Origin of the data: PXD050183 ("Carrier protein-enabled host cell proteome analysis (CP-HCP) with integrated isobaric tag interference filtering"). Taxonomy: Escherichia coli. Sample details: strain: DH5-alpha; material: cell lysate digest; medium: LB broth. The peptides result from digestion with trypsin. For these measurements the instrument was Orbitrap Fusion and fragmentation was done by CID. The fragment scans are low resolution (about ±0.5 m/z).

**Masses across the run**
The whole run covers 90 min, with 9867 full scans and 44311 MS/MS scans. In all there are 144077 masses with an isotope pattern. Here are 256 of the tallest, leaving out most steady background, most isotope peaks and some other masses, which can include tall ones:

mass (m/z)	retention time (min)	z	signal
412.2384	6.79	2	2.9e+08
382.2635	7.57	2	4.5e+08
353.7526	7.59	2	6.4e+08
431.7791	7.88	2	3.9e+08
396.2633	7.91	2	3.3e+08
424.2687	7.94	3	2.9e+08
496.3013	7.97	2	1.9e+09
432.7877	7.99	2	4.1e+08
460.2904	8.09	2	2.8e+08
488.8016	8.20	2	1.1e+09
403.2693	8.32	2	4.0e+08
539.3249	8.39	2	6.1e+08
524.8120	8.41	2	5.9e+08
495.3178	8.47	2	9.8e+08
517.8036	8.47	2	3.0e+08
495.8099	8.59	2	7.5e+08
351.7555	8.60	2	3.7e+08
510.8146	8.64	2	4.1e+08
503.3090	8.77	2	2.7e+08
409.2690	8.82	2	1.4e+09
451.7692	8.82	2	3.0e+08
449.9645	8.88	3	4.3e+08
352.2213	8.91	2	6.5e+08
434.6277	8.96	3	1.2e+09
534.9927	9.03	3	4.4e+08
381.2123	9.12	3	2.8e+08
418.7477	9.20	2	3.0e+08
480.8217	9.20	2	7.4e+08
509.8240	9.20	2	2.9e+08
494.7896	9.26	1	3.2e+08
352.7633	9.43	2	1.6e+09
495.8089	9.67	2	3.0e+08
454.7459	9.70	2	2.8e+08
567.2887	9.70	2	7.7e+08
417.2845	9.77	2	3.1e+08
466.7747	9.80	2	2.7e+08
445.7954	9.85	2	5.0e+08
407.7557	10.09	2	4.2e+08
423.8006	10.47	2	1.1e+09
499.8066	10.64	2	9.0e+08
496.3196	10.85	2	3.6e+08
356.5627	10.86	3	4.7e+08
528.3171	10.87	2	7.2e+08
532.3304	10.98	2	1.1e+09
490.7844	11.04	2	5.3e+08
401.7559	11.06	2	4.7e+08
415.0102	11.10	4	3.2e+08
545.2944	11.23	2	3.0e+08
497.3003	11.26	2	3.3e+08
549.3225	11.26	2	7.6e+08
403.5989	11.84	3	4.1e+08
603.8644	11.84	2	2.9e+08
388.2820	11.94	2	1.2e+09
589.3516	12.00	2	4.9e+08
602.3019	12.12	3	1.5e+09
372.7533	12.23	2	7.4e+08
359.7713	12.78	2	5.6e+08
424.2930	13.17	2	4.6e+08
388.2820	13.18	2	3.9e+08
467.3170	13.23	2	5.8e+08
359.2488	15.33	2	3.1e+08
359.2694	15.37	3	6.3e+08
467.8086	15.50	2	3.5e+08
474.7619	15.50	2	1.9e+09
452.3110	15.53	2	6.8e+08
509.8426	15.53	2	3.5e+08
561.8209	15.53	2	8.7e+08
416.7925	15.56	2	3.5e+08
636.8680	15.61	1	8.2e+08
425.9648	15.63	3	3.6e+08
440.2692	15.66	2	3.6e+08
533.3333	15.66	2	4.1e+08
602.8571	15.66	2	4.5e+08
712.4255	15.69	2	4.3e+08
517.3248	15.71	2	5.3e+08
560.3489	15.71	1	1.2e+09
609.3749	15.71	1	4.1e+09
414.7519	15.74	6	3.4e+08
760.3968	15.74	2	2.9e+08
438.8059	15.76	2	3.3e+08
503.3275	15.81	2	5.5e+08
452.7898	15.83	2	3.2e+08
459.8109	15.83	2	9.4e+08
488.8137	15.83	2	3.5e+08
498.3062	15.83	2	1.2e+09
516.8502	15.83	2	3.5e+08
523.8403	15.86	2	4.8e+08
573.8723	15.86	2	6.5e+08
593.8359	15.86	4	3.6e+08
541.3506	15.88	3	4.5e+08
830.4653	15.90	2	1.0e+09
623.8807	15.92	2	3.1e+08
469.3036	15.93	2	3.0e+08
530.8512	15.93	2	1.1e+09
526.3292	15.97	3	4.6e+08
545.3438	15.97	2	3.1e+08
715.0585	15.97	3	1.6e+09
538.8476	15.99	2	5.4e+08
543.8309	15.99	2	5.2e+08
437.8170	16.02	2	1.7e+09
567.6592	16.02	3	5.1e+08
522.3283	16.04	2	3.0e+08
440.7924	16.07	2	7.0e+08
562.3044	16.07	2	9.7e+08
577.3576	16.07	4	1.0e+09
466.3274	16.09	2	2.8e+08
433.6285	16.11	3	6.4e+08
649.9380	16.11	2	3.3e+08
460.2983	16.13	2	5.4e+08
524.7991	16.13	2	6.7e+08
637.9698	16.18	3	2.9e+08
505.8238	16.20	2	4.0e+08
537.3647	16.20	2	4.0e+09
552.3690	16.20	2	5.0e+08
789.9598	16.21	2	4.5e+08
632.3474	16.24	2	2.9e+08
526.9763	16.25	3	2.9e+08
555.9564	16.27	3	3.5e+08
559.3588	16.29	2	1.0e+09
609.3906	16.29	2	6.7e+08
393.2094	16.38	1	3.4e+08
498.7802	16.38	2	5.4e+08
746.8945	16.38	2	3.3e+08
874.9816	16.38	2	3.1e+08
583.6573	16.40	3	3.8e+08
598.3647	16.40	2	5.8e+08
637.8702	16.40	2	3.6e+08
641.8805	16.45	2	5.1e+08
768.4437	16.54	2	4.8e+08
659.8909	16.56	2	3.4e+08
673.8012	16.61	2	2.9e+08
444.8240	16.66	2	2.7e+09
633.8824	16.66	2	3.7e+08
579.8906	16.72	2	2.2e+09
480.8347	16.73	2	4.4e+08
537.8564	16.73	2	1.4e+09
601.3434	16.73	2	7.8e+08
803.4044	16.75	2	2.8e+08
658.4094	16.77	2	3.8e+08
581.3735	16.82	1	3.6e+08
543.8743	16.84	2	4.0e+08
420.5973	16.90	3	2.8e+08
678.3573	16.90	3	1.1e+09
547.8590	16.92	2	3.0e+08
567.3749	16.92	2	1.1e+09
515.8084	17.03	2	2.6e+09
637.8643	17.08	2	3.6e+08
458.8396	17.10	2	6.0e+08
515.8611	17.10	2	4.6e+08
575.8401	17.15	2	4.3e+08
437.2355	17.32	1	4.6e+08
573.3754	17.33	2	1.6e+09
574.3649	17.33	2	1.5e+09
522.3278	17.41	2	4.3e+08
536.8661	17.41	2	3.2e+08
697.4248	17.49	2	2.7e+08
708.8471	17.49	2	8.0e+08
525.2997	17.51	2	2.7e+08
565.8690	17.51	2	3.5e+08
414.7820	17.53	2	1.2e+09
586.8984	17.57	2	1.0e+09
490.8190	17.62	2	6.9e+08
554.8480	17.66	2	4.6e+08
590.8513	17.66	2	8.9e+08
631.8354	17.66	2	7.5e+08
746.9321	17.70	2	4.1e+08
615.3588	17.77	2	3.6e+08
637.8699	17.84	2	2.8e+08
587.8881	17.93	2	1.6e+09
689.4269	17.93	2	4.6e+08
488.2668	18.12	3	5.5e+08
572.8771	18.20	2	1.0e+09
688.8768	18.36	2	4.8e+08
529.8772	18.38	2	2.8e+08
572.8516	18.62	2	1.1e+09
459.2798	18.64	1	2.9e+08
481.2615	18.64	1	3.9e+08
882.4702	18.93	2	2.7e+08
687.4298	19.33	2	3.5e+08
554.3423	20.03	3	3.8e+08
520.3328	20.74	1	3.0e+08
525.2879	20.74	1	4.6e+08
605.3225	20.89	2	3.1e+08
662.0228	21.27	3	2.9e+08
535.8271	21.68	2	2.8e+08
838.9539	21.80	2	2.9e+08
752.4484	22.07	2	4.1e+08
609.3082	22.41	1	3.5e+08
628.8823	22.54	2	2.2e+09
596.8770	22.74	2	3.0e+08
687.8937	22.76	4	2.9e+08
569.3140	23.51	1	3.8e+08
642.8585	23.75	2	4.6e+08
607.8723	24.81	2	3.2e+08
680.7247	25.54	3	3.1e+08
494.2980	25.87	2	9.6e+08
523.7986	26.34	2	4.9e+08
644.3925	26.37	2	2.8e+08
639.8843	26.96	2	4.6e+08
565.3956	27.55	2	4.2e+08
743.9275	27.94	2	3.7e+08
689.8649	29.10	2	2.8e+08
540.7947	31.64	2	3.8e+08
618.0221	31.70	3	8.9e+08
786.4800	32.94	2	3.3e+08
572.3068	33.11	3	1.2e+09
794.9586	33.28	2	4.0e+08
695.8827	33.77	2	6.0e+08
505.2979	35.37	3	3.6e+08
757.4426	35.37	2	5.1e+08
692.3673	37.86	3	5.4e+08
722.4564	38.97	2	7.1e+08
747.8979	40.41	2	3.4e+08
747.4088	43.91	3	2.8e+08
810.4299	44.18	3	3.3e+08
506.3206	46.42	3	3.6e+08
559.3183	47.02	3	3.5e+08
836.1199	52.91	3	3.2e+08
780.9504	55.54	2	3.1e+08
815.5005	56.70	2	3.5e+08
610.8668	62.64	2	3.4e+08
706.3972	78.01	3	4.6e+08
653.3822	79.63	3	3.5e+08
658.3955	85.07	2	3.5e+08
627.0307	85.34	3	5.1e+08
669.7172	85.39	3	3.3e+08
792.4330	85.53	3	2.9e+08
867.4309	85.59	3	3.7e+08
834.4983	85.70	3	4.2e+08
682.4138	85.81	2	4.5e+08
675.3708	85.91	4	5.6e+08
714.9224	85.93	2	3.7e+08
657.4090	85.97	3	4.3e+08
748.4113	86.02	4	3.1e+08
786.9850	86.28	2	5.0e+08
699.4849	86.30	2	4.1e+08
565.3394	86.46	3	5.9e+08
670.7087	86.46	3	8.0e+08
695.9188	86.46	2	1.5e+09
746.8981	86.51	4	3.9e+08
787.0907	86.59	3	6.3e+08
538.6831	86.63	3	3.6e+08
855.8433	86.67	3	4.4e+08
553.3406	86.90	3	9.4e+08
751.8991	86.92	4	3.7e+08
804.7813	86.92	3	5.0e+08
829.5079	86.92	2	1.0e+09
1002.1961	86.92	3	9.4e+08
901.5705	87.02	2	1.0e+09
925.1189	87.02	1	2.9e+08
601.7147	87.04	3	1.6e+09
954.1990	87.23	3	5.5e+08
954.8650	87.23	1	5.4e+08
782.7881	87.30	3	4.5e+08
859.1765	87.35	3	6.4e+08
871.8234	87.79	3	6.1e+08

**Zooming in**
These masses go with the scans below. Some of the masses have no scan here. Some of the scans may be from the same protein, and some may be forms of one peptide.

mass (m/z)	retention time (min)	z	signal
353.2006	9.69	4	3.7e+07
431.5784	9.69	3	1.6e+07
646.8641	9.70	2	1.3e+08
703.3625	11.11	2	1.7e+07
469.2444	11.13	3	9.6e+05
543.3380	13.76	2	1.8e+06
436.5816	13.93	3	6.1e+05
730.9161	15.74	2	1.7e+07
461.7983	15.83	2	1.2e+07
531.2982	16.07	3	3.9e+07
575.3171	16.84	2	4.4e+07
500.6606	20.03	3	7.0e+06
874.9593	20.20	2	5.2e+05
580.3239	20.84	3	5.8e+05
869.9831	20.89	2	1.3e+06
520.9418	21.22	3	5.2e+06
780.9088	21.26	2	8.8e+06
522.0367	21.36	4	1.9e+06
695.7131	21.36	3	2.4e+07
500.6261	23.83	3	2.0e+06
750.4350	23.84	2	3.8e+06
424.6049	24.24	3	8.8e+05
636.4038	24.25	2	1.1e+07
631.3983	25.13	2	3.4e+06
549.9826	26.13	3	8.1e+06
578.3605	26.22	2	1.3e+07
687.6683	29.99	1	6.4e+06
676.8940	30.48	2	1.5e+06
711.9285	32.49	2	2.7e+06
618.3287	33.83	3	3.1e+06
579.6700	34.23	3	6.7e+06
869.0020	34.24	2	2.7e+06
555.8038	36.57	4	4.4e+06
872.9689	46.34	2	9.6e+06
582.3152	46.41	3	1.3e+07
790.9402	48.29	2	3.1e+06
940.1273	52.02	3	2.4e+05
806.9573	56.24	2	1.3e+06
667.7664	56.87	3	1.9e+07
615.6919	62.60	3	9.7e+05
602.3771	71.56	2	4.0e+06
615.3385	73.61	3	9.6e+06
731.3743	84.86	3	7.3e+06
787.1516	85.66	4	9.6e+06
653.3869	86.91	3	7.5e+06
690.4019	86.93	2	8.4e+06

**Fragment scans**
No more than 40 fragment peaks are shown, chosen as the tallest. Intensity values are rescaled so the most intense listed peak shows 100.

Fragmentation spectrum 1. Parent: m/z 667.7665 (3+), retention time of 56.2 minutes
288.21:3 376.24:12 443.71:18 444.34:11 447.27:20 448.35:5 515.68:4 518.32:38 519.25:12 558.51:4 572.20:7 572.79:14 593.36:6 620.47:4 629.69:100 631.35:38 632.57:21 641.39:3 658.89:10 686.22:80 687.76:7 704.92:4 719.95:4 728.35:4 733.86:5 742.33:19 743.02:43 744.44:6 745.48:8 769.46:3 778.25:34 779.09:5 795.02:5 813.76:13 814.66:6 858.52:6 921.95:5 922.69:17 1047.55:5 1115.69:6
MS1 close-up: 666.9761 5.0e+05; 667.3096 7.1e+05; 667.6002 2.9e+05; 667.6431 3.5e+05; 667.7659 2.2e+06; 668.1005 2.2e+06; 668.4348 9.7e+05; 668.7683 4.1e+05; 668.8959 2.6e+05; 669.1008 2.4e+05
Peptide: [TMT6plex]-K[TMT6plex]LADSGLNIIAAK[TMT6plex] (99%)
Fragment annotation: {"y1": 376.24, "y2": 447.27, "y3": 518.32, "y4": 631.35, "y5": 744.44, "y6": 858.52, "y9": 1115.69, "y9²⁺": 558.51, "b4²⁺": 443.71, "b6²⁺": 515.68, "b7²⁺": 572.79, "b8²⁺": 629.69, "b9²⁺": 686.22, "b10²⁺": 742.33, "b11²⁺": 778.25, "b12²⁺": 813.76, "b8-H2O²⁺": 620.47, "y2 isotope": 448.35, "y3 isotope": 519.25}

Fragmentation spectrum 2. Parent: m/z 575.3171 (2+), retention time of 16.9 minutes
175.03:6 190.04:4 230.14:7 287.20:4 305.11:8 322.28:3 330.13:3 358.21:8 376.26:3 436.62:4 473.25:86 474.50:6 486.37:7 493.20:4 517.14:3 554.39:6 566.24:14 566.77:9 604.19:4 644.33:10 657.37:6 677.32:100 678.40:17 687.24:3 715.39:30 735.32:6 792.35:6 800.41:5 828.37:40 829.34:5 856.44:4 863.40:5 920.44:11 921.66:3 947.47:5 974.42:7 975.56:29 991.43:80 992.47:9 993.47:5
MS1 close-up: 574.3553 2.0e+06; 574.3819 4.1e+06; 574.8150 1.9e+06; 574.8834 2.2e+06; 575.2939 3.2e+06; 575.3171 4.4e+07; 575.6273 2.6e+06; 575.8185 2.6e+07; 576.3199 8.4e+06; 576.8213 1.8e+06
Peptide: [TMT6plex]-GADGNALFR (99%)
Fragment annotation: {"y1": 175.03, "y2": 322.28, "y6": 677.32, "y7": 792.35, "y8": 863.40, "b1": 287.20, "b2": 358.21, "b3": 473.25, "b5": 644.33, "b6": 715.39, "b7": 828.37, "b8": 975.56, "y2-NH3": 305.11, "a2": 330.13, "a7": 800.41, "a8": 947.47, "parent-H2O²⁺": 566.24, "y6 isotope": 678.40, "b7 isotope": 829.34}

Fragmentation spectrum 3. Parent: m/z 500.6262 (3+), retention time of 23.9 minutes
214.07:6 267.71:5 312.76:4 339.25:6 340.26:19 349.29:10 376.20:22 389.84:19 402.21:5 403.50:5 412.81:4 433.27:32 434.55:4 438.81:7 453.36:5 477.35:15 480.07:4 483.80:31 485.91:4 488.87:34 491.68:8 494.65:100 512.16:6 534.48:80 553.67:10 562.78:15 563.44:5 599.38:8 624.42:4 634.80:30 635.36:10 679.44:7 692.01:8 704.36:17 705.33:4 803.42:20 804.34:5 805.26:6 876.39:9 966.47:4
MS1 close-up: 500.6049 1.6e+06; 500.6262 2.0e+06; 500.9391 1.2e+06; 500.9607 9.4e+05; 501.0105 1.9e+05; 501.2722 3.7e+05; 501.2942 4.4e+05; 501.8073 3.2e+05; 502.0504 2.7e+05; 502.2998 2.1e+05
Peptide: [TMT6plex]-YPVDVYTGK[TMT6plex] (99%)
Fragment annotation: {"y1": 376.20, "y2": 433.27, "y3²⁺": 267.71, "y4²⁺": 349.29, "b4": 704.36, "b5": 803.42, "b5²⁺": 402.21, "b6": 966.47, "b6²⁺": 483.80, "b7²⁺": 534.48, "b8²⁺": 562.78, "y4-H2O": 679.44, "y4-H2O²⁺": 340.26, "y5-H2O²⁺": 389.84, "parent-H2O³⁺": 494.65, "b4 isotope": 705.33, "b5 isotope": 804.34}

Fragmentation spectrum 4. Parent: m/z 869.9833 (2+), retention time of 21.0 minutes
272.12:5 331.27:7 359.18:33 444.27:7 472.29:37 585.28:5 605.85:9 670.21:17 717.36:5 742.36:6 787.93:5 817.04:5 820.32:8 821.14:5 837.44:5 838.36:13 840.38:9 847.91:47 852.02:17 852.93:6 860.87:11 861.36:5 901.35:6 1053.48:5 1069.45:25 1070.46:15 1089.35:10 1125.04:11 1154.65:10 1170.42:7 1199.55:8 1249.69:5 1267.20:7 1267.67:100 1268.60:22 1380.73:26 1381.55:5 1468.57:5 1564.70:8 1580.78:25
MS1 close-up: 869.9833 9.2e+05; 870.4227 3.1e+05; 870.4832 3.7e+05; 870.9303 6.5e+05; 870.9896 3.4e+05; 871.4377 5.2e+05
Peptide: [TMT6plex]-ELPTPASQTPEALR (99%)
Fragment annotation: {"y5": 585.28, "y8": 901.35, "y10": 1069.45, "y11": 1170.42, "y12": 1267.67, "b2": 472.29, "b4": 670.21, "b6": 838.36, "b8": 1053.48, "b9": 1154.65, "b13": 1564.70, "y12-H2O": 1249.69, "b6-H2O": 820.32, "a1": 331.27, "a2": 444.27, "y3 or b1": 359.18, "y13 or b11": 1380.73, "parent-H2O²⁺": 860.87, "b6-H2O isotope": 821.14, "y10 isotope": 1070.46, "y12 isotope": 1268.60}

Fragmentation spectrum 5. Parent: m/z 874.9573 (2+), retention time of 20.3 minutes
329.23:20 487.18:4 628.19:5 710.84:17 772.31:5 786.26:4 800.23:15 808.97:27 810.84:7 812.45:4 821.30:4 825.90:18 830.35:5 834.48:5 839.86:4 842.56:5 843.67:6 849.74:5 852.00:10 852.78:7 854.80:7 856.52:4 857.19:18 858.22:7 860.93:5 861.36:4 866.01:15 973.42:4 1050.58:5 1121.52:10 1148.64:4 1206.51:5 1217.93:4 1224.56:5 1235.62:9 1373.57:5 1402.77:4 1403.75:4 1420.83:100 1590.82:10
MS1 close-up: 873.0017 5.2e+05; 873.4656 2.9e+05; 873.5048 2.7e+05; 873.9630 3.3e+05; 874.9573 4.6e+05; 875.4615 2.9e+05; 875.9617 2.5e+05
Peptide: [TMT6plex]-LVTYQTDANGQPVN (90%)
Fragment annotation: {"y3": 329.23, "y6": 628.19, "y11": 1206.51, "b5": 834.48, "b7": 1050.58, "b8": 1121.52, "b9": 1235.62, "b11": 1420.83, "b11-H2O": 1402.77, "parent-H2O²⁺": 866.01}

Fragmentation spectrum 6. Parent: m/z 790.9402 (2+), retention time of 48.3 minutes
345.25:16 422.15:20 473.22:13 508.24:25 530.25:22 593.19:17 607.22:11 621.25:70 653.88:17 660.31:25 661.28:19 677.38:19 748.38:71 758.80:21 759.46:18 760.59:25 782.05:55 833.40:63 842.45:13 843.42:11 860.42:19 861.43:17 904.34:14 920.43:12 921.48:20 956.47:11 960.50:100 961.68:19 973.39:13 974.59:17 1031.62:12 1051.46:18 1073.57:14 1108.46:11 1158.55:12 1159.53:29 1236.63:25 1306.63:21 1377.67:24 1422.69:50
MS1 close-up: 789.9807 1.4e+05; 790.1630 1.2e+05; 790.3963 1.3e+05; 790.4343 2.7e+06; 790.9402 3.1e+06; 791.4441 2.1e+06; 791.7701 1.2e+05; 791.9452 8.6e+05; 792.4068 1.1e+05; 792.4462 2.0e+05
Peptide: [TMT6plex]-DYLPDAFGPK[TMT6plex] (99%)
Fragment annotation: {"y2": 473.22, "y3": 530.25, "y4": 677.38, "y5": 748.38, "y7": 960.50, "y8": 1073.57, "y9": 1236.63, "b1": 345.25, "b2": 508.24, "b3": 621.25, "b5": 833.40, "b6": 904.34, "b7": 1051.46, "b8": 1108.46, "y4-NH3": 660.31, "a3": 593.19, "parent-H2O²⁺": 782.05, "y7 isotope": 961.68}

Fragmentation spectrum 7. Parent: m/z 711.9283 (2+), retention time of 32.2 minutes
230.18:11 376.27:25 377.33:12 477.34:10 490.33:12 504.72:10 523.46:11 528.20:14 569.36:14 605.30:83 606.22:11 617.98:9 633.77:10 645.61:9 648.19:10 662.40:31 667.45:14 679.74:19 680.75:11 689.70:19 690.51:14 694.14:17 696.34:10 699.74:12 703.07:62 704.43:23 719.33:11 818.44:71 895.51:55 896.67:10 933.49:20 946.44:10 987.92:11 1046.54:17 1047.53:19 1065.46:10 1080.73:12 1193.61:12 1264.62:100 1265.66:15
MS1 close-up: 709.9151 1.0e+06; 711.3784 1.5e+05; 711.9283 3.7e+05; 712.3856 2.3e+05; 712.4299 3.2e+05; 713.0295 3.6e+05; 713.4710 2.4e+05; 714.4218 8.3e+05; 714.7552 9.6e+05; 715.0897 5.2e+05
Peptide: [TMT6plex]-FLDVGGGATK[TMT6plex] (99%)
Fragment annotation: {"y1": 376.27, "y2": 477.34, "y5": 662.40, "y6": 719.33, "y7": 818.44, "y8": 933.49, "y9": 1046.54, "b2": 490.33, "b4": 704.43, "b8": 946.44, "b9": 1047.53, "b3 or y4": 605.30, "parent-H2O²⁺": 703.07}

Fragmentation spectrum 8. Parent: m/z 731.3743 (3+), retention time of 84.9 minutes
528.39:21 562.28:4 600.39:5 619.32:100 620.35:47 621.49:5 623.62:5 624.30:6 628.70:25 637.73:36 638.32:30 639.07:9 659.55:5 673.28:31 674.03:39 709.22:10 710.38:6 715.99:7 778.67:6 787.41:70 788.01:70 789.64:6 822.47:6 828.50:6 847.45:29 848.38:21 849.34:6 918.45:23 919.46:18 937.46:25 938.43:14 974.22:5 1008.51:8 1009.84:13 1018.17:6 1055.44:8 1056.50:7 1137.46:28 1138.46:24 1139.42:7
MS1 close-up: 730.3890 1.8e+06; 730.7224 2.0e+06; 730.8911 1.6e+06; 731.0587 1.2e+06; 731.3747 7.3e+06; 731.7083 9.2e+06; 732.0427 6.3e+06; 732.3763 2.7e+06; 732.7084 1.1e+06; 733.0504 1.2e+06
Peptide: [TMT6plex]-TC[Carbamidomethyl]AFIDAEHALDPIYAR (99%)
Fragment annotation: {"y5": 619.32, "y7": 847.45, "y8": 918.45, "y9": 1055.44, "y9²⁺": 528.39, "b3": 562.28, "b4": 709.22, "b5": 822.47, "b6": 937.46, "b7": 1008.51, "b8": 1137.46, "b9²⁺": 637.73, "b10²⁺": 673.28, "b12²⁺": 787.41, "b15²⁺": 974.22, "b16²⁺": 1009.84, "y11²⁺ or b9-H2O²⁺": 628.70, "y5 isotope": 620.35, "b4 isotope": 710.38, "b6 isotope": 938.43, "b8 isotope": 1138.46}

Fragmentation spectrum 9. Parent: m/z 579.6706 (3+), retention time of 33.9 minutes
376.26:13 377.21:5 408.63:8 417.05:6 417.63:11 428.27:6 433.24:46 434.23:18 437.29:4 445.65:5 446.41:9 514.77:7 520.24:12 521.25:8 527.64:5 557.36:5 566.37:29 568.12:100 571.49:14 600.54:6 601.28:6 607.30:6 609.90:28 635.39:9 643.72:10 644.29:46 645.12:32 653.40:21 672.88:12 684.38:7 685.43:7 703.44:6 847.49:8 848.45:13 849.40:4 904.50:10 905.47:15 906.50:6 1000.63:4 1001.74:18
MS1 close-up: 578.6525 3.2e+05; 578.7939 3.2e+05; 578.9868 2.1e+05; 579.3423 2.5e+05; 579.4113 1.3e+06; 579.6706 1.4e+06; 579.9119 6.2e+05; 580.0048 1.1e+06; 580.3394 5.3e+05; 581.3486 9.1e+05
Peptide: [TMT6plex]-IVEIYGPESSGK[TMT6plex] (99%)
Fragment annotation: {"y1": 376.26, "y2": 433.24, "y3": 520.24, "y4": 607.30, "y6²⁺": 417.63, "y7²⁺": 445.65, "b3": 571.49, "b4": 684.38, "b5": 847.49, "b6": 904.50, "b10-H2O²⁺": 644.29, "y2 isotope": 434.23}

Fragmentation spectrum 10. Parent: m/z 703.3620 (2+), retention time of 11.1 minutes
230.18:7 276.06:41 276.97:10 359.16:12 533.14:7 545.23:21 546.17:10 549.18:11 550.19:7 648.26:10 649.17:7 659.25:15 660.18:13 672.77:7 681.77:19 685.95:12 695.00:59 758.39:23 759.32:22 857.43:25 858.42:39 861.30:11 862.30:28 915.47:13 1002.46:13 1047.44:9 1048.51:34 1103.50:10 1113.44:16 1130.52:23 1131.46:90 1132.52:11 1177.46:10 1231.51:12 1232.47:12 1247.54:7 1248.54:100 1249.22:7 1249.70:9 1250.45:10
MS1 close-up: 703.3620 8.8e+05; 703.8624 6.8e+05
Peptide: [TMT6plex]-EGENVVGSETR (99%)
Fragment annotation: {"y2": 276.06, "y5": 549.18, "y6": 648.26, "y8": 861.30, "y10": 1047.44, "b1": 359.16, "b3": 545.23, "b4": 659.25, "b5": 758.39, "b6": 857.43, "b9": 1130.52, "b10": 1231.51, "b9-NH3": 1113.44}

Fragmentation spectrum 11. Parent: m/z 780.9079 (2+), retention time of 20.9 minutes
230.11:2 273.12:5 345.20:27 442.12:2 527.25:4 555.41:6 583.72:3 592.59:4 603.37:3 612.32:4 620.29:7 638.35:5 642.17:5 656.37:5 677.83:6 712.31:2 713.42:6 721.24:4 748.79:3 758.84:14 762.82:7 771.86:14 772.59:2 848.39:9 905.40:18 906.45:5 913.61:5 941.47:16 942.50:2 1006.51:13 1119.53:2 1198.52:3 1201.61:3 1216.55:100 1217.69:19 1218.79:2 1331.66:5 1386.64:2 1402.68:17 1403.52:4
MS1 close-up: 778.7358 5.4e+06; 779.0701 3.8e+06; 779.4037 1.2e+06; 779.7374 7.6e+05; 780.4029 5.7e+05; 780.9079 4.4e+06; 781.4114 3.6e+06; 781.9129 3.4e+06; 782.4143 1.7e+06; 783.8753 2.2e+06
Peptide: [TMT6plex]-DPLTGPMPYQGR (99%)
Fragment annotation: {"y5": 620.29, "y7": 848.39, "y8": 905.40, "y9": 1006.51, "y10": 1119.53, "y11": 1216.55, "b1": 345.20, "b2": 442.12, "b3": 555.41, "b4": 656.37, "b5": 713.42, "b7": 941.47, "b9": 1201.61, "b11": 1386.64, "y5-NH3": 603.37, "y11-H2O": 1198.52, "b4-H2O": 638.35, "a3": 527.25, "parent-H2O²⁺": 771.86, "y8 isotope": 906.45, "b7 isotope": 942.50, "y11 isotope": 1217.69}

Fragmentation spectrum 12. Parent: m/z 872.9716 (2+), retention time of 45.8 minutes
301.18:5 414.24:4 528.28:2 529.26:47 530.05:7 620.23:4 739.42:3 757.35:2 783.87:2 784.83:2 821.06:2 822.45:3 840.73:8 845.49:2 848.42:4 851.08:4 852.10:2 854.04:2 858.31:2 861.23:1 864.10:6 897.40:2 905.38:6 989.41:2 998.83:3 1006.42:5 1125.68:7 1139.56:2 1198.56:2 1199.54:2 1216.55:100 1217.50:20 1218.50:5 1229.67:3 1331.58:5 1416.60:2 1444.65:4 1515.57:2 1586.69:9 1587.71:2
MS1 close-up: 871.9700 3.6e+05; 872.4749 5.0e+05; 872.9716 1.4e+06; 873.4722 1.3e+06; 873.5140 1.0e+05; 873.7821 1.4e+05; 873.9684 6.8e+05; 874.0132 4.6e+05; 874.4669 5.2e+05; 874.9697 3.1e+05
Against scan 11, the neutral mass is about 184.13 Da heavier. The peaks in common include scan 11's y5, y7, y8, y9 and y11. Shifted by that mass: scan 11's b1 to 529.26 (b3 here), b3 to 739.42 (b5 here), b5 to 897.40 (b7 here), b7 to 1125.68 (b9 here).
Peptide: [TMT6plex]-ALDPLTGPMPYQGR (99%)
Fragment annotation: {"y5": 620.23, "y7": 848.42, "y8": 905.38, "y9": 1006.42, "y11": 1216.55, "y12": 1331.58, "y13": 1444.65, "b1": 301.18, "b2": 414.24, "b3": 529.26, "b5": 739.42, "b7": 897.40, "b9": 1125.68, "y9-NH3": 989.41, "y11-H2O": 1198.56, "y11-NH3": 1199.54, "b6-H2O": 822.45, "parent-H2O²⁺": 864.10, "y11 isotope": 1217.50}

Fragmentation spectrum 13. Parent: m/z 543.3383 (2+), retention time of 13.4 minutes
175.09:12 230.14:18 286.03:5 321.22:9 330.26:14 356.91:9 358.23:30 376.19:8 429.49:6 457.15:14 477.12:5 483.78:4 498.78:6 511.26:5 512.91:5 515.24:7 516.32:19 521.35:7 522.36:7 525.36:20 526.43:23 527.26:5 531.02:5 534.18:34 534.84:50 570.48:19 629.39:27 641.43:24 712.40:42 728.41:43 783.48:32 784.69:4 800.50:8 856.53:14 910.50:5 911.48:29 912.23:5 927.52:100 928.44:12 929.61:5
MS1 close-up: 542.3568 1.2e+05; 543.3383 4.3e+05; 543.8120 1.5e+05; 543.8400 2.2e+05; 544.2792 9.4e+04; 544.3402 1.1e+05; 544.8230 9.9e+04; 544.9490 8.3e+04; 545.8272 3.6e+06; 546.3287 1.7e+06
Peptide: [TMT6plex]-QVIAAAQR (99%)
Fragment annotation: {"y1": 175.09, "y5": 516.32, "y6": 629.39, "y7": 728.41, "b1": 358.23, "b2": 457.15, "b3": 570.48, "b4": 641.43, "b5": 712.40, "b6": 783.48, "b7": 911.48, "a1": 330.26, "parent-H2O²⁺": 534.18}

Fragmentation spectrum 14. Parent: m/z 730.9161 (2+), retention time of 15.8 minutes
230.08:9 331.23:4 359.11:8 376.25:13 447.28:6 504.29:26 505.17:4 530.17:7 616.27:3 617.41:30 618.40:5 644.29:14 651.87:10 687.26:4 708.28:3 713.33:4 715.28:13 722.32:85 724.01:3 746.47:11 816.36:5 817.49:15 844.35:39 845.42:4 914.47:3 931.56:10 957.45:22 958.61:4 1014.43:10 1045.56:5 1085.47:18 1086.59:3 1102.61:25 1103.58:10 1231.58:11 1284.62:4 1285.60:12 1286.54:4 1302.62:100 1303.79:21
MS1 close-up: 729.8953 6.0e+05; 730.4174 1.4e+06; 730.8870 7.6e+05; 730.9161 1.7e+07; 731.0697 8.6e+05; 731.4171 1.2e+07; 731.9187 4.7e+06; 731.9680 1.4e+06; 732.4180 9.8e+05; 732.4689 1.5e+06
Peptide: [TMT6plex]-EGNNAELGAK[TMT6plex] (99%)
Fragment annotation: {"y1": 376.25, "y2": 447.28, "y3": 504.29, "y4": 617.41, "y5": 746.47, "y6": 817.49, "y7": 931.56, "y8": 1045.56, "y9": 1102.61, "b1": 359.11, "b3": 530.17, "b4": 644.29, "b5": 715.28, "b6": 844.35, "b7": 957.45, "b8": 1014.43, "b9": 1085.47, "y7-NH3": 914.47, "a1": 331.23, "a4": 616.27, "a5": 687.26, "a6": 816.36, "parent-H2O²⁺": 722.32, "y3 isotope": 505.17, "y4 isotope": 618.40, "b6 isotope": 845.42, "b7 isotope": 958.61, "b9 isotope": 1086.59, "y9 isotope": 1103.58}

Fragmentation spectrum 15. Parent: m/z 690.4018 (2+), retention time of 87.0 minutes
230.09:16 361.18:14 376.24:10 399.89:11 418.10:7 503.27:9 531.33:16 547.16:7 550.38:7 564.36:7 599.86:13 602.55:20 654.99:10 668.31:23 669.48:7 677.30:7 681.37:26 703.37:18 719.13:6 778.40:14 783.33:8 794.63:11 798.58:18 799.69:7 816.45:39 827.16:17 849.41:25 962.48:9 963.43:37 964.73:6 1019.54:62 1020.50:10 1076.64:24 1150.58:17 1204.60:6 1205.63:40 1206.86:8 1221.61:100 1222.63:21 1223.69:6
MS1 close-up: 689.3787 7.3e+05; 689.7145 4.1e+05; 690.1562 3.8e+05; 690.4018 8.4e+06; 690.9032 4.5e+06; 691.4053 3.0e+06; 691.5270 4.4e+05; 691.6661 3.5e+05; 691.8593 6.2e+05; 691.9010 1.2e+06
Peptide: [TMT6plex]-MGLATIFLER (99%)
Fragment annotation: {"y4": 564.36, "y5": 677.30, "y6": 778.40, "y7": 849.41, "y8": 962.48, "y9": 1019.54, "b1": 361.18, "b2": 418.10, "b3": 531.33, "b5": 703.37, "b6": 816.45, "b7": 963.43, "b8": 1076.64, "b9": 1205.63, "y4-NH3": 547.16, "a3": 503.27, "parent-H2O²⁺": 681.37, "y9 isotope": 1020.50}

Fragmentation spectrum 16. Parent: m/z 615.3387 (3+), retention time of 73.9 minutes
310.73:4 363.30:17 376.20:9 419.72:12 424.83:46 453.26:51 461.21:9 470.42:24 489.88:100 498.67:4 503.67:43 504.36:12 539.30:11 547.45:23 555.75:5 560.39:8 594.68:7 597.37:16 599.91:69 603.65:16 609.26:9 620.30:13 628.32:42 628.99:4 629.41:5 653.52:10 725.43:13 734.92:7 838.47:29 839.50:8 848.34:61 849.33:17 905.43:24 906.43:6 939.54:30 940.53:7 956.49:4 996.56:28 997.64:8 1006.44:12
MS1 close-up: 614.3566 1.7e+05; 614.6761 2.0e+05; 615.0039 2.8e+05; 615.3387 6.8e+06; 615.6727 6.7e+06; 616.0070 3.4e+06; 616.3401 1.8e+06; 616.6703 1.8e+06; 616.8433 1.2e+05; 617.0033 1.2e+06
Compared with scan 12, the neutral mass is about 99.07 Da heavier. Recurring here: scan 12's y5, y7, y8 and y9. Moved by the same mass: scan 12's b3 to 628.32 (b4 here), b5 to 838.47 (b6 here), b7 to 996.56 (b8 here).
Peptide: [TMT6plex]-VALDPLTGPMPYQGR (99%)
Fragment annotation: {"y5": 620.30, "y5²⁺": 310.73, "y6²⁺": 376.20, "y7": 848.34, "y7²⁺": 424.83, "y8": 905.43, "y8²⁺": 453.26, "y9": 1006.44, "y9²⁺": 503.67, "y10²⁺": 560.39, "b4": 628.32, "b5": 725.43, "b5²⁺": 363.30, "b6": 838.47, "b6²⁺": 419.72, "b7": 939.54, "b7²⁺": 470.42, "b8": 996.56, "b8²⁺": 498.67, "b9²⁺": 547.45, "y11-H2O²⁺": 599.91, "b7-H2O²⁺": 461.21, "b8-H2O²⁺": 489.88, "b6 isotope": 839.50, "y7 isotope": 849.33, "y8 isotope": 906.43, "b7 isotope": 940.53, "b8 isotope": 997.64}

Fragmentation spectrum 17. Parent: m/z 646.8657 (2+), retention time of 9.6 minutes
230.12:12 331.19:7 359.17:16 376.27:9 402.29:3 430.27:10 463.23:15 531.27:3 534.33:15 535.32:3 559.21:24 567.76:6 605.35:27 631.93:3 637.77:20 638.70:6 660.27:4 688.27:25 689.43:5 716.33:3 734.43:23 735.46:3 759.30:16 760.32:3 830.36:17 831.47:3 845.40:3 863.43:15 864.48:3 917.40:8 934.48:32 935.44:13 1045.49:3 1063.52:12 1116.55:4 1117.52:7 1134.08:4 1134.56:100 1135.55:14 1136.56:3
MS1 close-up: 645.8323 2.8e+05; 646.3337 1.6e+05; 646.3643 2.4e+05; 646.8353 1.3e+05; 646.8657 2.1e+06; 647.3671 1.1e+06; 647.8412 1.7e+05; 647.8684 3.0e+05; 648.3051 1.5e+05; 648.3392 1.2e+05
Peptide: [TMT6plex]-EAEEAASK[TMT6plex] (99%)
Fragment annotation: {"y1": 376.27, "y2": 463.23, "y3": 534.33, "y4": 605.35, "y5": 734.43, "y6": 863.43, "y7": 934.48, "b1": 359.17, "b2": 430.27, "b3": 559.21, "b4": 688.27, "b5": 759.30, "b6": 830.36, "b7": 917.40, "y5-H2O": 716.33, "y6-H2O": 845.40, "a1": 331.19, "a2": 402.29, "a3": 531.27, "a4": 660.27, "parent-H2O²⁺": 637.77, "y3 isotope": 535.32, "b4 isotope": 689.43, "y5 isotope": 735.46, "b5 isotope": 760.32, "b6 isotope": 831.47, "y6 isotope": 864.48, "y7 isotope": 935.44}

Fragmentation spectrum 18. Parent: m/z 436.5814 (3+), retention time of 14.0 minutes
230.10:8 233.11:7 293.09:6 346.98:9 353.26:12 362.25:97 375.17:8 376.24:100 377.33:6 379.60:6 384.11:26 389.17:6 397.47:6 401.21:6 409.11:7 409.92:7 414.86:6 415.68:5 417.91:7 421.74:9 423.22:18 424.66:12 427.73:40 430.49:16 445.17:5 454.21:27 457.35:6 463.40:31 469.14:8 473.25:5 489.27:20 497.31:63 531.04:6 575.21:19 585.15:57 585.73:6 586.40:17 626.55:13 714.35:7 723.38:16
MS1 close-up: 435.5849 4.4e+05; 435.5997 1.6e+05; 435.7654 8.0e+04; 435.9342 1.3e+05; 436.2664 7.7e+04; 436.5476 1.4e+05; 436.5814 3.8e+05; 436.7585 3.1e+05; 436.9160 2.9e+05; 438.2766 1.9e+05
Peptide: [TMT6plex]-SHMPYSK[TMT6plex] (99%)
Fragment annotation: {"y1": 376.24, "y2": 463.40, "y3": 626.55, "y4": 723.38, "y4²⁺": 362.25, "y5²⁺": 427.73, "b2": 454.21, "b3": 585.15, "b3²⁺": 293.09, "b5²⁺": 423.22, "y2-H2O": 445.17, "y4-H2O²⁺": 353.26, "y1 isotope": 377.33}

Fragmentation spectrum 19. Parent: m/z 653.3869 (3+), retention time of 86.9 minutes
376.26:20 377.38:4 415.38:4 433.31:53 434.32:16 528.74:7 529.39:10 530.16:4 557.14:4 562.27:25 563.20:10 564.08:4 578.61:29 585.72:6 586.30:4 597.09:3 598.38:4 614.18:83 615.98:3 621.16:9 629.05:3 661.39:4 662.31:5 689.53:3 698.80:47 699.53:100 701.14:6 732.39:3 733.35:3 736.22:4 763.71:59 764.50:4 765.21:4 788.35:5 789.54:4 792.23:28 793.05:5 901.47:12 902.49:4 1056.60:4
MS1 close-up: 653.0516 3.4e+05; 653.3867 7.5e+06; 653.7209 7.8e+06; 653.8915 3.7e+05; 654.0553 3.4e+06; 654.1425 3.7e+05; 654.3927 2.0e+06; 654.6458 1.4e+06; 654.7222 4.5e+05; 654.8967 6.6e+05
Peptide: [TMT6plex]-LTDAAQQVVAAVEGK[TMT6plex] (99%)
Fragment annotation: {"y1": 376.26, "y2": 433.31, "y3": 562.27, "y4": 661.39, "y5": 732.39, "b8": 1056.60, "b8²⁺": 528.74, "b9²⁺": 578.61, "b10²⁺": 614.18, "b12²⁺": 698.80, "b13²⁺": 763.71, "b14²⁺": 792.23, "y1 isotope": 377.38, "y2 isotope": 434.32, "y3 isotope": 563.20}

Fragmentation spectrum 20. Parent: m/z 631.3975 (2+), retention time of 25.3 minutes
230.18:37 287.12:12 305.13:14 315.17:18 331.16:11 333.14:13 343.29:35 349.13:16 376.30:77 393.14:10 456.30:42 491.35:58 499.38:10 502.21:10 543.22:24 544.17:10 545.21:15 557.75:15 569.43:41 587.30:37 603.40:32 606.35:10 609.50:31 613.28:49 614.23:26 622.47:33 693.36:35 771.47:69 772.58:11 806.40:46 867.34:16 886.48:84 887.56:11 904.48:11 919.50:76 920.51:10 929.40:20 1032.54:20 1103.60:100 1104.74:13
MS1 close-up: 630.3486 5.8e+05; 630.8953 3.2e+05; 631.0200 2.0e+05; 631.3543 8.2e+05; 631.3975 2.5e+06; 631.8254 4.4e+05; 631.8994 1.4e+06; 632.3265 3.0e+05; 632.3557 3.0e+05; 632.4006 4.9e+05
Peptide: [TMT6plex]-IILSDDK[TMT6plex] (99%)
Fragment annotation: {"y1": 376.30, "y2": 491.35, "y3": 606.35, "y4": 693.36, "y5": 806.40, "y6": 919.50, "b1": 343.29, "b2": 456.30, "b3": 569.43, "b5": 771.47, "b6": 886.48, "a1": 315.17, "parent-H2O²⁺": 622.47, "b5 isotope": 772.58, "b6 isotope": 887.56, "y6 isotope": 920.51}

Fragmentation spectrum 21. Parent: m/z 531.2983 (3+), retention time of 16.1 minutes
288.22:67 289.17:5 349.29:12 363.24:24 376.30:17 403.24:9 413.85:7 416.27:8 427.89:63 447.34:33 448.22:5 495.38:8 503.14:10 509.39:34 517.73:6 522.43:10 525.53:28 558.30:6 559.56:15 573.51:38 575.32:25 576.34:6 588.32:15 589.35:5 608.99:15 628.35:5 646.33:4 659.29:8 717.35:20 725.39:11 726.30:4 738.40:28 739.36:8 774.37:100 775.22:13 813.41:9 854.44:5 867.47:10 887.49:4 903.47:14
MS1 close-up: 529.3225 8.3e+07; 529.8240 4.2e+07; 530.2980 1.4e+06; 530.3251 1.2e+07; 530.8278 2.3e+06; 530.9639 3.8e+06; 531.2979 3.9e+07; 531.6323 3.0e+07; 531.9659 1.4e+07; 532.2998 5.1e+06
Peptide: [TMT6plex]-MNLHEYQAK[TMT6plex] (99%)
Fragment annotation: {"y1": 376.30, "y2": 447.34, "y3": 575.32, "y3²⁺": 288.22, "y4": 738.40, "y5": 867.47, "y6²⁺": 503.14, "y7²⁺": 559.56, "b3": 588.32, "b4": 725.39, "b4²⁺": 363.24, "b5": 854.44, "b5²⁺": 427.89, "b6²⁺": 509.39, "b7²⁺": 573.51, "b8²⁺": 608.99, "y3-NH3": 558.30, "parent-H2O³⁺": 525.53, "y2 isotope": 448.22, "y3 isotope": 576.34, "b3 isotope": 589.35, "b4 isotope": 726.30, "y4 isotope": 739.36}

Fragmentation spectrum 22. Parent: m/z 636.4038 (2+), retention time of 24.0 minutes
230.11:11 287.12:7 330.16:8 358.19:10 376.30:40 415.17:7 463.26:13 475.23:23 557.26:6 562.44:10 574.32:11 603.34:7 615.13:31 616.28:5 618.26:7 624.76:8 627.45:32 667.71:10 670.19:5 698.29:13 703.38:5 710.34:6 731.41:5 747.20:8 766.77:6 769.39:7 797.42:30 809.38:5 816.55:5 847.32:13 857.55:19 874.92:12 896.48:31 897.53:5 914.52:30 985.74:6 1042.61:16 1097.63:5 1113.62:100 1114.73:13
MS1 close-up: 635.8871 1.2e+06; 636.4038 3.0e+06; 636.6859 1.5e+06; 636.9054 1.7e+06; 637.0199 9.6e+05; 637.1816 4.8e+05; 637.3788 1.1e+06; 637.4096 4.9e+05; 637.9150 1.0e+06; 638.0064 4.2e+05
Peptide: [TMT6plex]-GAGPWVVK[TMT6plex] (99%)
Fragment annotation: {"y1": 376.30, "y2": 475.23, "y3": 574.32, "y5": 857.55, "y6": 914.52, "b1": 287.12, "b2": 358.19, "b3": 415.17, "b5": 698.29, "b6": 797.42, "b7": 896.48, "y3-NH3": 557.26, "a2": 330.16, "a6": 769.39, "parent-H2O²⁺": 627.45}

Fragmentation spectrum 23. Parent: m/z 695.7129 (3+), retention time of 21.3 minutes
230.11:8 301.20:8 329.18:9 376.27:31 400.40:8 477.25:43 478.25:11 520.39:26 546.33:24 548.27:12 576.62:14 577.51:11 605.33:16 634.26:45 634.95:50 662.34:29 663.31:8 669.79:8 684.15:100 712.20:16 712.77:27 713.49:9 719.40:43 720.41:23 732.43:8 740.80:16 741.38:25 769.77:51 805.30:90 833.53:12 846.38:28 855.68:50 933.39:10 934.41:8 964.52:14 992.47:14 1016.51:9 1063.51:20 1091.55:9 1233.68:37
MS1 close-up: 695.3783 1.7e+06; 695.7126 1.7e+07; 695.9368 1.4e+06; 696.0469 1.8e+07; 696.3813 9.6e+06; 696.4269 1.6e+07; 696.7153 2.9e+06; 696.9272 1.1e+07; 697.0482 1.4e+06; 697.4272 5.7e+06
Relative to scan 7, this peptide measures about 662.27 Da heavier. Shared peaks include that scan's y1, y2, y5, y6 and y8.
Peptide: [TMT6plex]-HGGEPANFLDVGGGATK[TMT6plex] (99%)
Fragment annotation: {"y1": 376.27, "y2": 477.25, "y3": 548.27, "y4": 605.33, "y5": 662.34, "y6": 719.40, "y8": 933.39, "b8²⁺": 520.39, "b9²⁺": 576.62, "b10²⁺": 634.26, "b11²⁺": 684.15, "b12²⁺": 712.77, "b13²⁺": 740.80, "b14²⁺": 769.77, "b15²⁺": 805.30, "b16²⁺": 855.68, "b16-H2O²⁺": 846.38, "y2 isotope": 478.25, "y5 isotope": 663.31, "y6 isotope": 720.41}

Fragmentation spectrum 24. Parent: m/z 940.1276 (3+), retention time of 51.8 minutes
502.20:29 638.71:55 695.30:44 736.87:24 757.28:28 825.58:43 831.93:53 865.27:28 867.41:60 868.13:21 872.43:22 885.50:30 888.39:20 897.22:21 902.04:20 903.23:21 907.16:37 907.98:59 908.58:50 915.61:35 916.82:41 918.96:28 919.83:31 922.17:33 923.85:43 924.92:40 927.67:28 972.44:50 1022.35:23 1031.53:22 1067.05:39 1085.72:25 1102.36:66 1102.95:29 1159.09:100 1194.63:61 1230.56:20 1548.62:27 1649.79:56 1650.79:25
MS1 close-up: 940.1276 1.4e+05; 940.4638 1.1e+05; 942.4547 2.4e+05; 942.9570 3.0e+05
Peptide: [TMT6plex]-MDEQDHGYALTGDALSQAAIAAANR (99%)
Fragment annotation: {"y5": 502.20, "y8": 757.28, "y9": 885.50, "y10": 972.44, "y11": 1085.72, "b9²⁺": 638.71, "b10²⁺": 695.30, "b13²⁺": 831.93, "b15²⁺": 923.85, "b17²⁺": 1031.53, "b18²⁺": 1067.05, "b19²⁺": 1102.36, "b20²⁺": 1159.09, "b21²⁺": 1194.63, "b22²⁺": 1230.56, "b17-H2O²⁺": 1022.35, "b14²⁺ or y9-H2O": 867.41}

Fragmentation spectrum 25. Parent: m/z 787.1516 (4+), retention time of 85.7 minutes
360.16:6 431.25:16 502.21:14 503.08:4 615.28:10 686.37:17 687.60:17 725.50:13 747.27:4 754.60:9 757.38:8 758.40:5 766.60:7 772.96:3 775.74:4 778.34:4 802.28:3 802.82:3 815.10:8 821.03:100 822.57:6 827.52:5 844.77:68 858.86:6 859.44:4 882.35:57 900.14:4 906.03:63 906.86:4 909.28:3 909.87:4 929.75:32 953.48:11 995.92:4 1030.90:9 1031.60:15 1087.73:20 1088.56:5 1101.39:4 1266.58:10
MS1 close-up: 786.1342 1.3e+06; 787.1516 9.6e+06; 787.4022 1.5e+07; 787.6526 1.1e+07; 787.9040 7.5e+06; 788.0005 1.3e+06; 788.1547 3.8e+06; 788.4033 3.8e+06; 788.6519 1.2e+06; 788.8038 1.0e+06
Compared with scan 24, the neutral mass is about 327.22 Da heavier. The peaks in common include scan 24's y5 and y8. Shifted by that mass, divided by the ion's charge: that scan's b9²⁺ to 802.28 (b12²⁺ here), b10²⁺ to 858.86 (b13²⁺ here), b13²⁺ to 995.92 (b16²⁺ here), b15²⁺ to 1087.73 (b18²⁺ here).
Peptide: [TMT6plex]-TLLMDEQDHGYALTGDALSQAAIAAANR (90%)
Fragment annotation: {"y3": 360.16, "y4": 431.25, "y5": 502.21, "y6": 615.28, "y7": 686.37, "y8": 757.38, "b12²⁺": 802.28, "b13²⁺": 858.86, "b14²⁺": 909.87, "b16²⁺": 995.92, "b17²⁺": 1030.90, "b18²⁺": 1087.73, "b22²⁺": 1266.58, "y5 isotope": 503.08, "y8 isotope": 758.40}

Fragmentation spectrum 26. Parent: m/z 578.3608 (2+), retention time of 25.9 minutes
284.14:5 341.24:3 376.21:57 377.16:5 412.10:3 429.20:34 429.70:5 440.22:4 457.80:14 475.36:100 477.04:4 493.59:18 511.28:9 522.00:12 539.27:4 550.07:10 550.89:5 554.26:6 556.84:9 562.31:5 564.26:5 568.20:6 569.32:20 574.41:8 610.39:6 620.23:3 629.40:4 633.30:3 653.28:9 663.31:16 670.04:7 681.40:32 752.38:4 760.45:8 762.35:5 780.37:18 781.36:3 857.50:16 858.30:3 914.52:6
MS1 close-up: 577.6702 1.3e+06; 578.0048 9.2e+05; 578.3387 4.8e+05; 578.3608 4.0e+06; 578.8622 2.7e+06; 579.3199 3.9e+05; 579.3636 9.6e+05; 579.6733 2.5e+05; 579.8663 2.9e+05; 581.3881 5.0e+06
Compared with scan 22, this peptide measures about 116.09 Da lighter. Shared peaks include that scan's y1, y2, y3, y5 and y6. Shifted by that mass: that scan's b6 to 681.40 (b7 here), b7 to 780.37 (b8 here).
Peptide: IGAGPWVVK[TMT6plex] (99%)
Fragment annotation: {"y1": 376.21, "y2": 475.36, "y3": 574.41, "y4": 760.45, "y5": 857.50, "y5²⁺": 429.20, "y6": 914.52, "y6²⁺": 457.80, "y7²⁺": 493.59, "y8²⁺": 522.00, "b7": 681.40, "b8": 780.37, "b6-H2O": 564.26, "b7-H2O": 663.31, "b8-H2O": 762.35, "a6": 554.26, "a8": 752.38, "parent-H2O²⁺": 569.32, "y1 isotope": 377.16, "b8 isotope": 781.36, "y5 isotope": 858.30}

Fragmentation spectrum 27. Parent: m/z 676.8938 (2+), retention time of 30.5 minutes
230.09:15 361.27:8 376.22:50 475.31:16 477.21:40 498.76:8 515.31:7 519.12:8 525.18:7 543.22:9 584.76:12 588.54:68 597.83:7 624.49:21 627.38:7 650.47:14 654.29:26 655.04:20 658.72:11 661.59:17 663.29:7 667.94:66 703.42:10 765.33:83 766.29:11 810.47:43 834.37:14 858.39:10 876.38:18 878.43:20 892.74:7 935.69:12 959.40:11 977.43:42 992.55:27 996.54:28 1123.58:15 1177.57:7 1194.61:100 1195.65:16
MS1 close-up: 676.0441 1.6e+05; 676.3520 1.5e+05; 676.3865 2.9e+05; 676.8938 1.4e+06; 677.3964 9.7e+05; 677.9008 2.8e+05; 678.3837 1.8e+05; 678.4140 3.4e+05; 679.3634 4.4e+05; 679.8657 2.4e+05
Peptide: [TMT6plex]-MGTMDIVK[TMT6plex] (99%)
Fragment annotation: {"y1": 376.22, "y2": 475.31, "y3": 588.54, "y4": 703.42, "y5": 834.37, "y6": 935.69, "y7": 992.55, "b1": 361.27, "b3": 519.12, "b5": 765.33, "b6": 878.43, "b7": 977.43, "b7-H2O": 959.40, "parent-H2O²⁺": 667.94, "b5 isotope": 766.29}

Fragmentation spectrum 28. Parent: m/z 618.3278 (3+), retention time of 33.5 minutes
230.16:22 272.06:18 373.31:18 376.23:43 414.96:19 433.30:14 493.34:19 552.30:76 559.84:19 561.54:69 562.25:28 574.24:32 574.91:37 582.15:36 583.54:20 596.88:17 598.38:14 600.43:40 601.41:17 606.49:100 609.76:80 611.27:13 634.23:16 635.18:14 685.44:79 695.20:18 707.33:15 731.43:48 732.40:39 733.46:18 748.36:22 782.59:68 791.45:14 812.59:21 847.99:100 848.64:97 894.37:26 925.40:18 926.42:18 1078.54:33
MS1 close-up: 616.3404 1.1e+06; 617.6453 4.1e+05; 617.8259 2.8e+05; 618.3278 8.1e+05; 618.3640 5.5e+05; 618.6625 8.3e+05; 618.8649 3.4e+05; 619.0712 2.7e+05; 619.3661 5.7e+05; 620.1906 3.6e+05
Peptide: [TMT6plex]-YGLPAPVGYAC[Carbamidomethyl]TTPR with an M+1 precursor (85%)
Fragment annotation: {"y2": 272.06, "y3": 373.31, "y5": 634.23, "y8": 925.40, "y10²⁺": 561.54, "y11²⁺": 596.88, "b5": 731.43, "b6²⁺": 414.96, "b9²⁺": 574.24, "b10²⁺": 609.76}

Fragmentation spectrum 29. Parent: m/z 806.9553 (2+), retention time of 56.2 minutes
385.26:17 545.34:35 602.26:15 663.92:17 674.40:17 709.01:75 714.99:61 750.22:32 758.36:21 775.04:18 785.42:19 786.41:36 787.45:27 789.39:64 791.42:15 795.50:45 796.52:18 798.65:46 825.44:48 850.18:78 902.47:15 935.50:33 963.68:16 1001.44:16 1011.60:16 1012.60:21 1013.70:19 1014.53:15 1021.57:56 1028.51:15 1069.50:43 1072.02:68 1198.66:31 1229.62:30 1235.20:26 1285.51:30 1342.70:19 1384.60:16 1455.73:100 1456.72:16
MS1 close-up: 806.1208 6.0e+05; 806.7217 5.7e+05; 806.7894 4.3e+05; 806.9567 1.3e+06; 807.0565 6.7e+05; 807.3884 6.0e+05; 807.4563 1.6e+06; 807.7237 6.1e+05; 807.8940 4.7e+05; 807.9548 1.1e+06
Peptide: [TMT6plex]-WGEALIQVSQPR (55%); [TMT6plex]-PDNSAIIAAREAR (10%)
More than one peptide fits the precursor and some of the fragments.
Fragment annotation under the best match: {"y9": 1011.60, "b3": 602.26, "b5": 786.41, "a5": 758.36}

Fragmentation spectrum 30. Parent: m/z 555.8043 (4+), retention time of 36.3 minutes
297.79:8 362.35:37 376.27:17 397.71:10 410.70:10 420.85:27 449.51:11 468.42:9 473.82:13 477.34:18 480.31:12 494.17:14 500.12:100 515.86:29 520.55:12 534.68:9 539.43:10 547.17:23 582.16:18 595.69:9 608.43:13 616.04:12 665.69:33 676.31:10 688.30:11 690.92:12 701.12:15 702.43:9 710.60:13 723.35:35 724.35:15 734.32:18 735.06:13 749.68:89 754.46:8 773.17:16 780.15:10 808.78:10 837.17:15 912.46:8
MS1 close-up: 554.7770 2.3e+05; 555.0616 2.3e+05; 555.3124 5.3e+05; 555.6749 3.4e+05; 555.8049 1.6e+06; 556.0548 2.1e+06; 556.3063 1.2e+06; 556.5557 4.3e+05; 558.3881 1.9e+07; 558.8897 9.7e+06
Peptide: none found

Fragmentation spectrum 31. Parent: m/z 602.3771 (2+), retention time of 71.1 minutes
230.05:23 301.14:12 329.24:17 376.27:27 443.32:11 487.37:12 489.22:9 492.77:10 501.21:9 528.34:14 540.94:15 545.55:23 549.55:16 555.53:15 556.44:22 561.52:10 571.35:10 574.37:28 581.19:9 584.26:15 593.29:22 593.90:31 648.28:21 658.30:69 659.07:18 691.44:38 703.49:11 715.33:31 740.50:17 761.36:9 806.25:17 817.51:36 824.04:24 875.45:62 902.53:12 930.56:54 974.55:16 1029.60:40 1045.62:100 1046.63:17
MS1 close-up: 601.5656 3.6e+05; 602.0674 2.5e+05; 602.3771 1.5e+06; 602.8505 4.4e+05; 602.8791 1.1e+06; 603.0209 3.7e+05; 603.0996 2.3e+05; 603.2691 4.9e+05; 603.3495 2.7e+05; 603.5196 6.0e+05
Peptide: [TMT6plex]-VNIFGGIVR (99%)
Fragment annotation: {"y5": 501.21, "y6": 648.28, "y7": 761.36, "y8": 875.45, "b1": 329.24, "b2": 443.32, "b3": 556.44, "b4": 703.49, "b6": 817.51, "b7": 930.56, "b8": 1029.60, "a1": 301.14, "a3": 528.34, "a7": 902.53, "parent-H2O²⁺": 593.29}

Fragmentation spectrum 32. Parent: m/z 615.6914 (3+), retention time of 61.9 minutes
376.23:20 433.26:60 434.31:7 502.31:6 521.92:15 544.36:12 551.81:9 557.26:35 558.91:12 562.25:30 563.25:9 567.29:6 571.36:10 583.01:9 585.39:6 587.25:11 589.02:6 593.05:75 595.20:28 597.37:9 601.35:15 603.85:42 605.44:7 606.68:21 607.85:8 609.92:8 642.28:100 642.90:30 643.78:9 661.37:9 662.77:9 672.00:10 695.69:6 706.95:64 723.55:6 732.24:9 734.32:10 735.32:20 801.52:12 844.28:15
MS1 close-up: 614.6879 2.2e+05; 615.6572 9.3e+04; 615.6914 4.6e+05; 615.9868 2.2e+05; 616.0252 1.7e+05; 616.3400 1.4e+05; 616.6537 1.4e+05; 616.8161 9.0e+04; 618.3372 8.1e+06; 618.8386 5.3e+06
Compared with scan 19, this peptide measures about 113.09 Da lighter. Recurring here: scan 19's y1, y2, y3, y4 and y5. Moved by the same mass, divided by the ion's charge: scan 19's b9²⁺ to 521.92 (b8²⁺ here), b10²⁺ to 557.26 (b9²⁺ here), b12²⁺ to 642.28 (b11²⁺ here), b13²⁺ to 706.95 (b12²⁺ here), b14²⁺ to 735.32 (b13²⁺ here).
Peptide: [TMT6plex]-TDAAQQVVAAVEGK[TMT6plex] (90%)
Fragment annotation: {"y1": 376.23, "y2": 433.26, "y3": 562.25, "y4": 661.37, "y5": 732.24, "b6": 844.28, "b8²⁺": 521.92, "b9²⁺": 557.26, "b10²⁺": 593.05, "b11²⁺": 642.28, "b12²⁺": 706.95, "b13²⁺": 735.32, "y3-H2O": 544.36, "parent-H2O³⁺": 609.92, "y2 isotope": 434.31, "y3 isotope": 563.25}

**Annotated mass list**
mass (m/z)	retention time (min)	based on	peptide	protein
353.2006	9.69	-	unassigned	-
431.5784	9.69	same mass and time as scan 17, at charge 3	[TMT6plex]-EAEEAASK[TMT6plex]	sucC
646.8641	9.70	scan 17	[TMT6plex]-EAEEAASK[TMT6plex]	sucC
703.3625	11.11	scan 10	[TMT6plex]-EGENVVGSETR	recA
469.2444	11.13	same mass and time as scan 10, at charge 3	[TMT6plex]-EGENVVGSETR	recA
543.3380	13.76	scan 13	[TMT6plex]-QVIAAAQR	recA
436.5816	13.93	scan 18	[TMT6plex]-SHMPYSK[TMT6plex]	cdd
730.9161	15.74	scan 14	[TMT6plex]-EGNNAELGAK[TMT6plex]	sucC
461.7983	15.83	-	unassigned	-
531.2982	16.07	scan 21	[TMT6plex]-MNLHEYQAK[TMT6plex]	sucC
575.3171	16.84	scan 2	[TMT6plex]-GADGNALFR	sucC
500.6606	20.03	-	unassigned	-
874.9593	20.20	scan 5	[TMT6plex]-LVTYQTDANGQPVN	sucC
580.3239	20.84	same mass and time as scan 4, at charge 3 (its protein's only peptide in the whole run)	[TMT6plex]-ELPTPASQTPEALR	nanK (rests on one peptide)
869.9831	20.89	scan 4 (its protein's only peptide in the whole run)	[TMT6plex]-ELPTPASQTPEALR	nanK (rests on one peptide)
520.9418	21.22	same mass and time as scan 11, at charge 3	[TMT6plex]-DPLTGPMPYQGR	sucC
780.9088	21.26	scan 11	[TMT6plex]-DPLTGPMPYQGR	sucC
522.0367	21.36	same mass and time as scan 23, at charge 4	[TMT6plex]-HGGEPANFLDVGGGATK[TMT6plex]	sucC
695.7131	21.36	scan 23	[TMT6plex]-HGGEPANFLDVGGGATK[TMT6plex]	sucC
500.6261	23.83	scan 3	[TMT6plex]-YPVDVYTGK[TMT6plex]	yiiM
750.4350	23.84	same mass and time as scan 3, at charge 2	[TMT6plex]-YPVDVYTGK[TMT6plex]	yiiM
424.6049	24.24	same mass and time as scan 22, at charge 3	[TMT6plex]-GAGPWVVK[TMT6plex]	sucC
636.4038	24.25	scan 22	[TMT6plex]-GAGPWVVK[TMT6plex]	sucC
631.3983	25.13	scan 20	[TMT6plex]-IILSDDK[TMT6plex]	sucC
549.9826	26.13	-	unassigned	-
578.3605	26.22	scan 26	IGAGPWVVK[TMT6plex]	sucC
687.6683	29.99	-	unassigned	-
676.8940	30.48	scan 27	[TMT6plex]-MGTMDIVK[TMT6plex]	sucC
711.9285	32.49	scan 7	[TMT6plex]-FLDVGGGATK[TMT6plex]	sucC
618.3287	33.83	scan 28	[TMT6plex]-YGLPAPVGYAC[Carbamidomethyl]TTPR with an M+1 precursor	sucC
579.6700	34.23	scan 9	[TMT6plex]-IVEIYGPESSGK[TMT6plex]	recA
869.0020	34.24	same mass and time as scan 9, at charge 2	[TMT6plex]-IVEIYGPESSGK[TMT6plex]	recA
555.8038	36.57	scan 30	unassigned	-
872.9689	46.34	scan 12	[TMT6plex]-ALDPLTGPMPYQGR	sucC
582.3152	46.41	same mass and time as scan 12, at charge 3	[TMT6plex]-ALDPLTGPMPYQGR	sucC
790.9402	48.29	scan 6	[TMT6plex]-DYLPDAFGPK[TMT6plex]	cdd
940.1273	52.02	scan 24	[TMT6plex]-MDEQDHGYALTGDALSQAAIAAANR	cdd
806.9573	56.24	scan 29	[TMT6plex]-WGEALIQVSQPR (uncertain)	yiiM, if the peptide is right
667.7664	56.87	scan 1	[TMT6plex]-K[TMT6plex]LADSGLNIIAAK[TMT6plex]	sucC
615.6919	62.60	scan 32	[TMT6plex]-TDAAQQVVAAVEGK[TMT6plex]	sucC
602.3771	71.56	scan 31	[TMT6plex]-VNIFGGIVR	sucC
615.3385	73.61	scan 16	[TMT6plex]-VALDPLTGPMPYQGR	sucC
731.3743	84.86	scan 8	[TMT6plex]-TC[Carbamidomethyl]AFIDAEHALDPIYAR	recA
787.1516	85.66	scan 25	[TMT6plex]-TLLMDEQDHGYALTGDALSQAAIAAANR	cdd
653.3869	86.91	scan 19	[TMT6plex]-LTDAAQQVVAAVEGK[TMT6plex]	sucC
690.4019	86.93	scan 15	[TMT6plex]-MGLATIFLER	sucC

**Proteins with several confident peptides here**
- Scans 1, 2, 5, 7, 11, 12, 14, 15, 16, 17, 19, 20, 21, 22, 23, 26, 27, 28, 31 and 32: 20 peptides of Succinate--CoA ligase [ADP-forming] subunit beta (sucC, P0A838). These scans cover residues 1-9, 15-46, 81-94, 147-161, 182-191, 217-225, 270-277, 279-295, 304-310, 316-324, 350-372 and 374-388 of its 388 residues.
- Scans 6, 18, 24 and 25: 4 peptides of Cytidine deaminase (cdd, P0ABF6). These scans cover residues 159-168 and 174-208 of its 294 residues.
- Scans 8, 9, 10 and 13: 4 peptides of Protein RecA (recA, P0A7G8). These scans cover residues 62-73, 79-86, 90-106 and 234-244 of its 353 residues.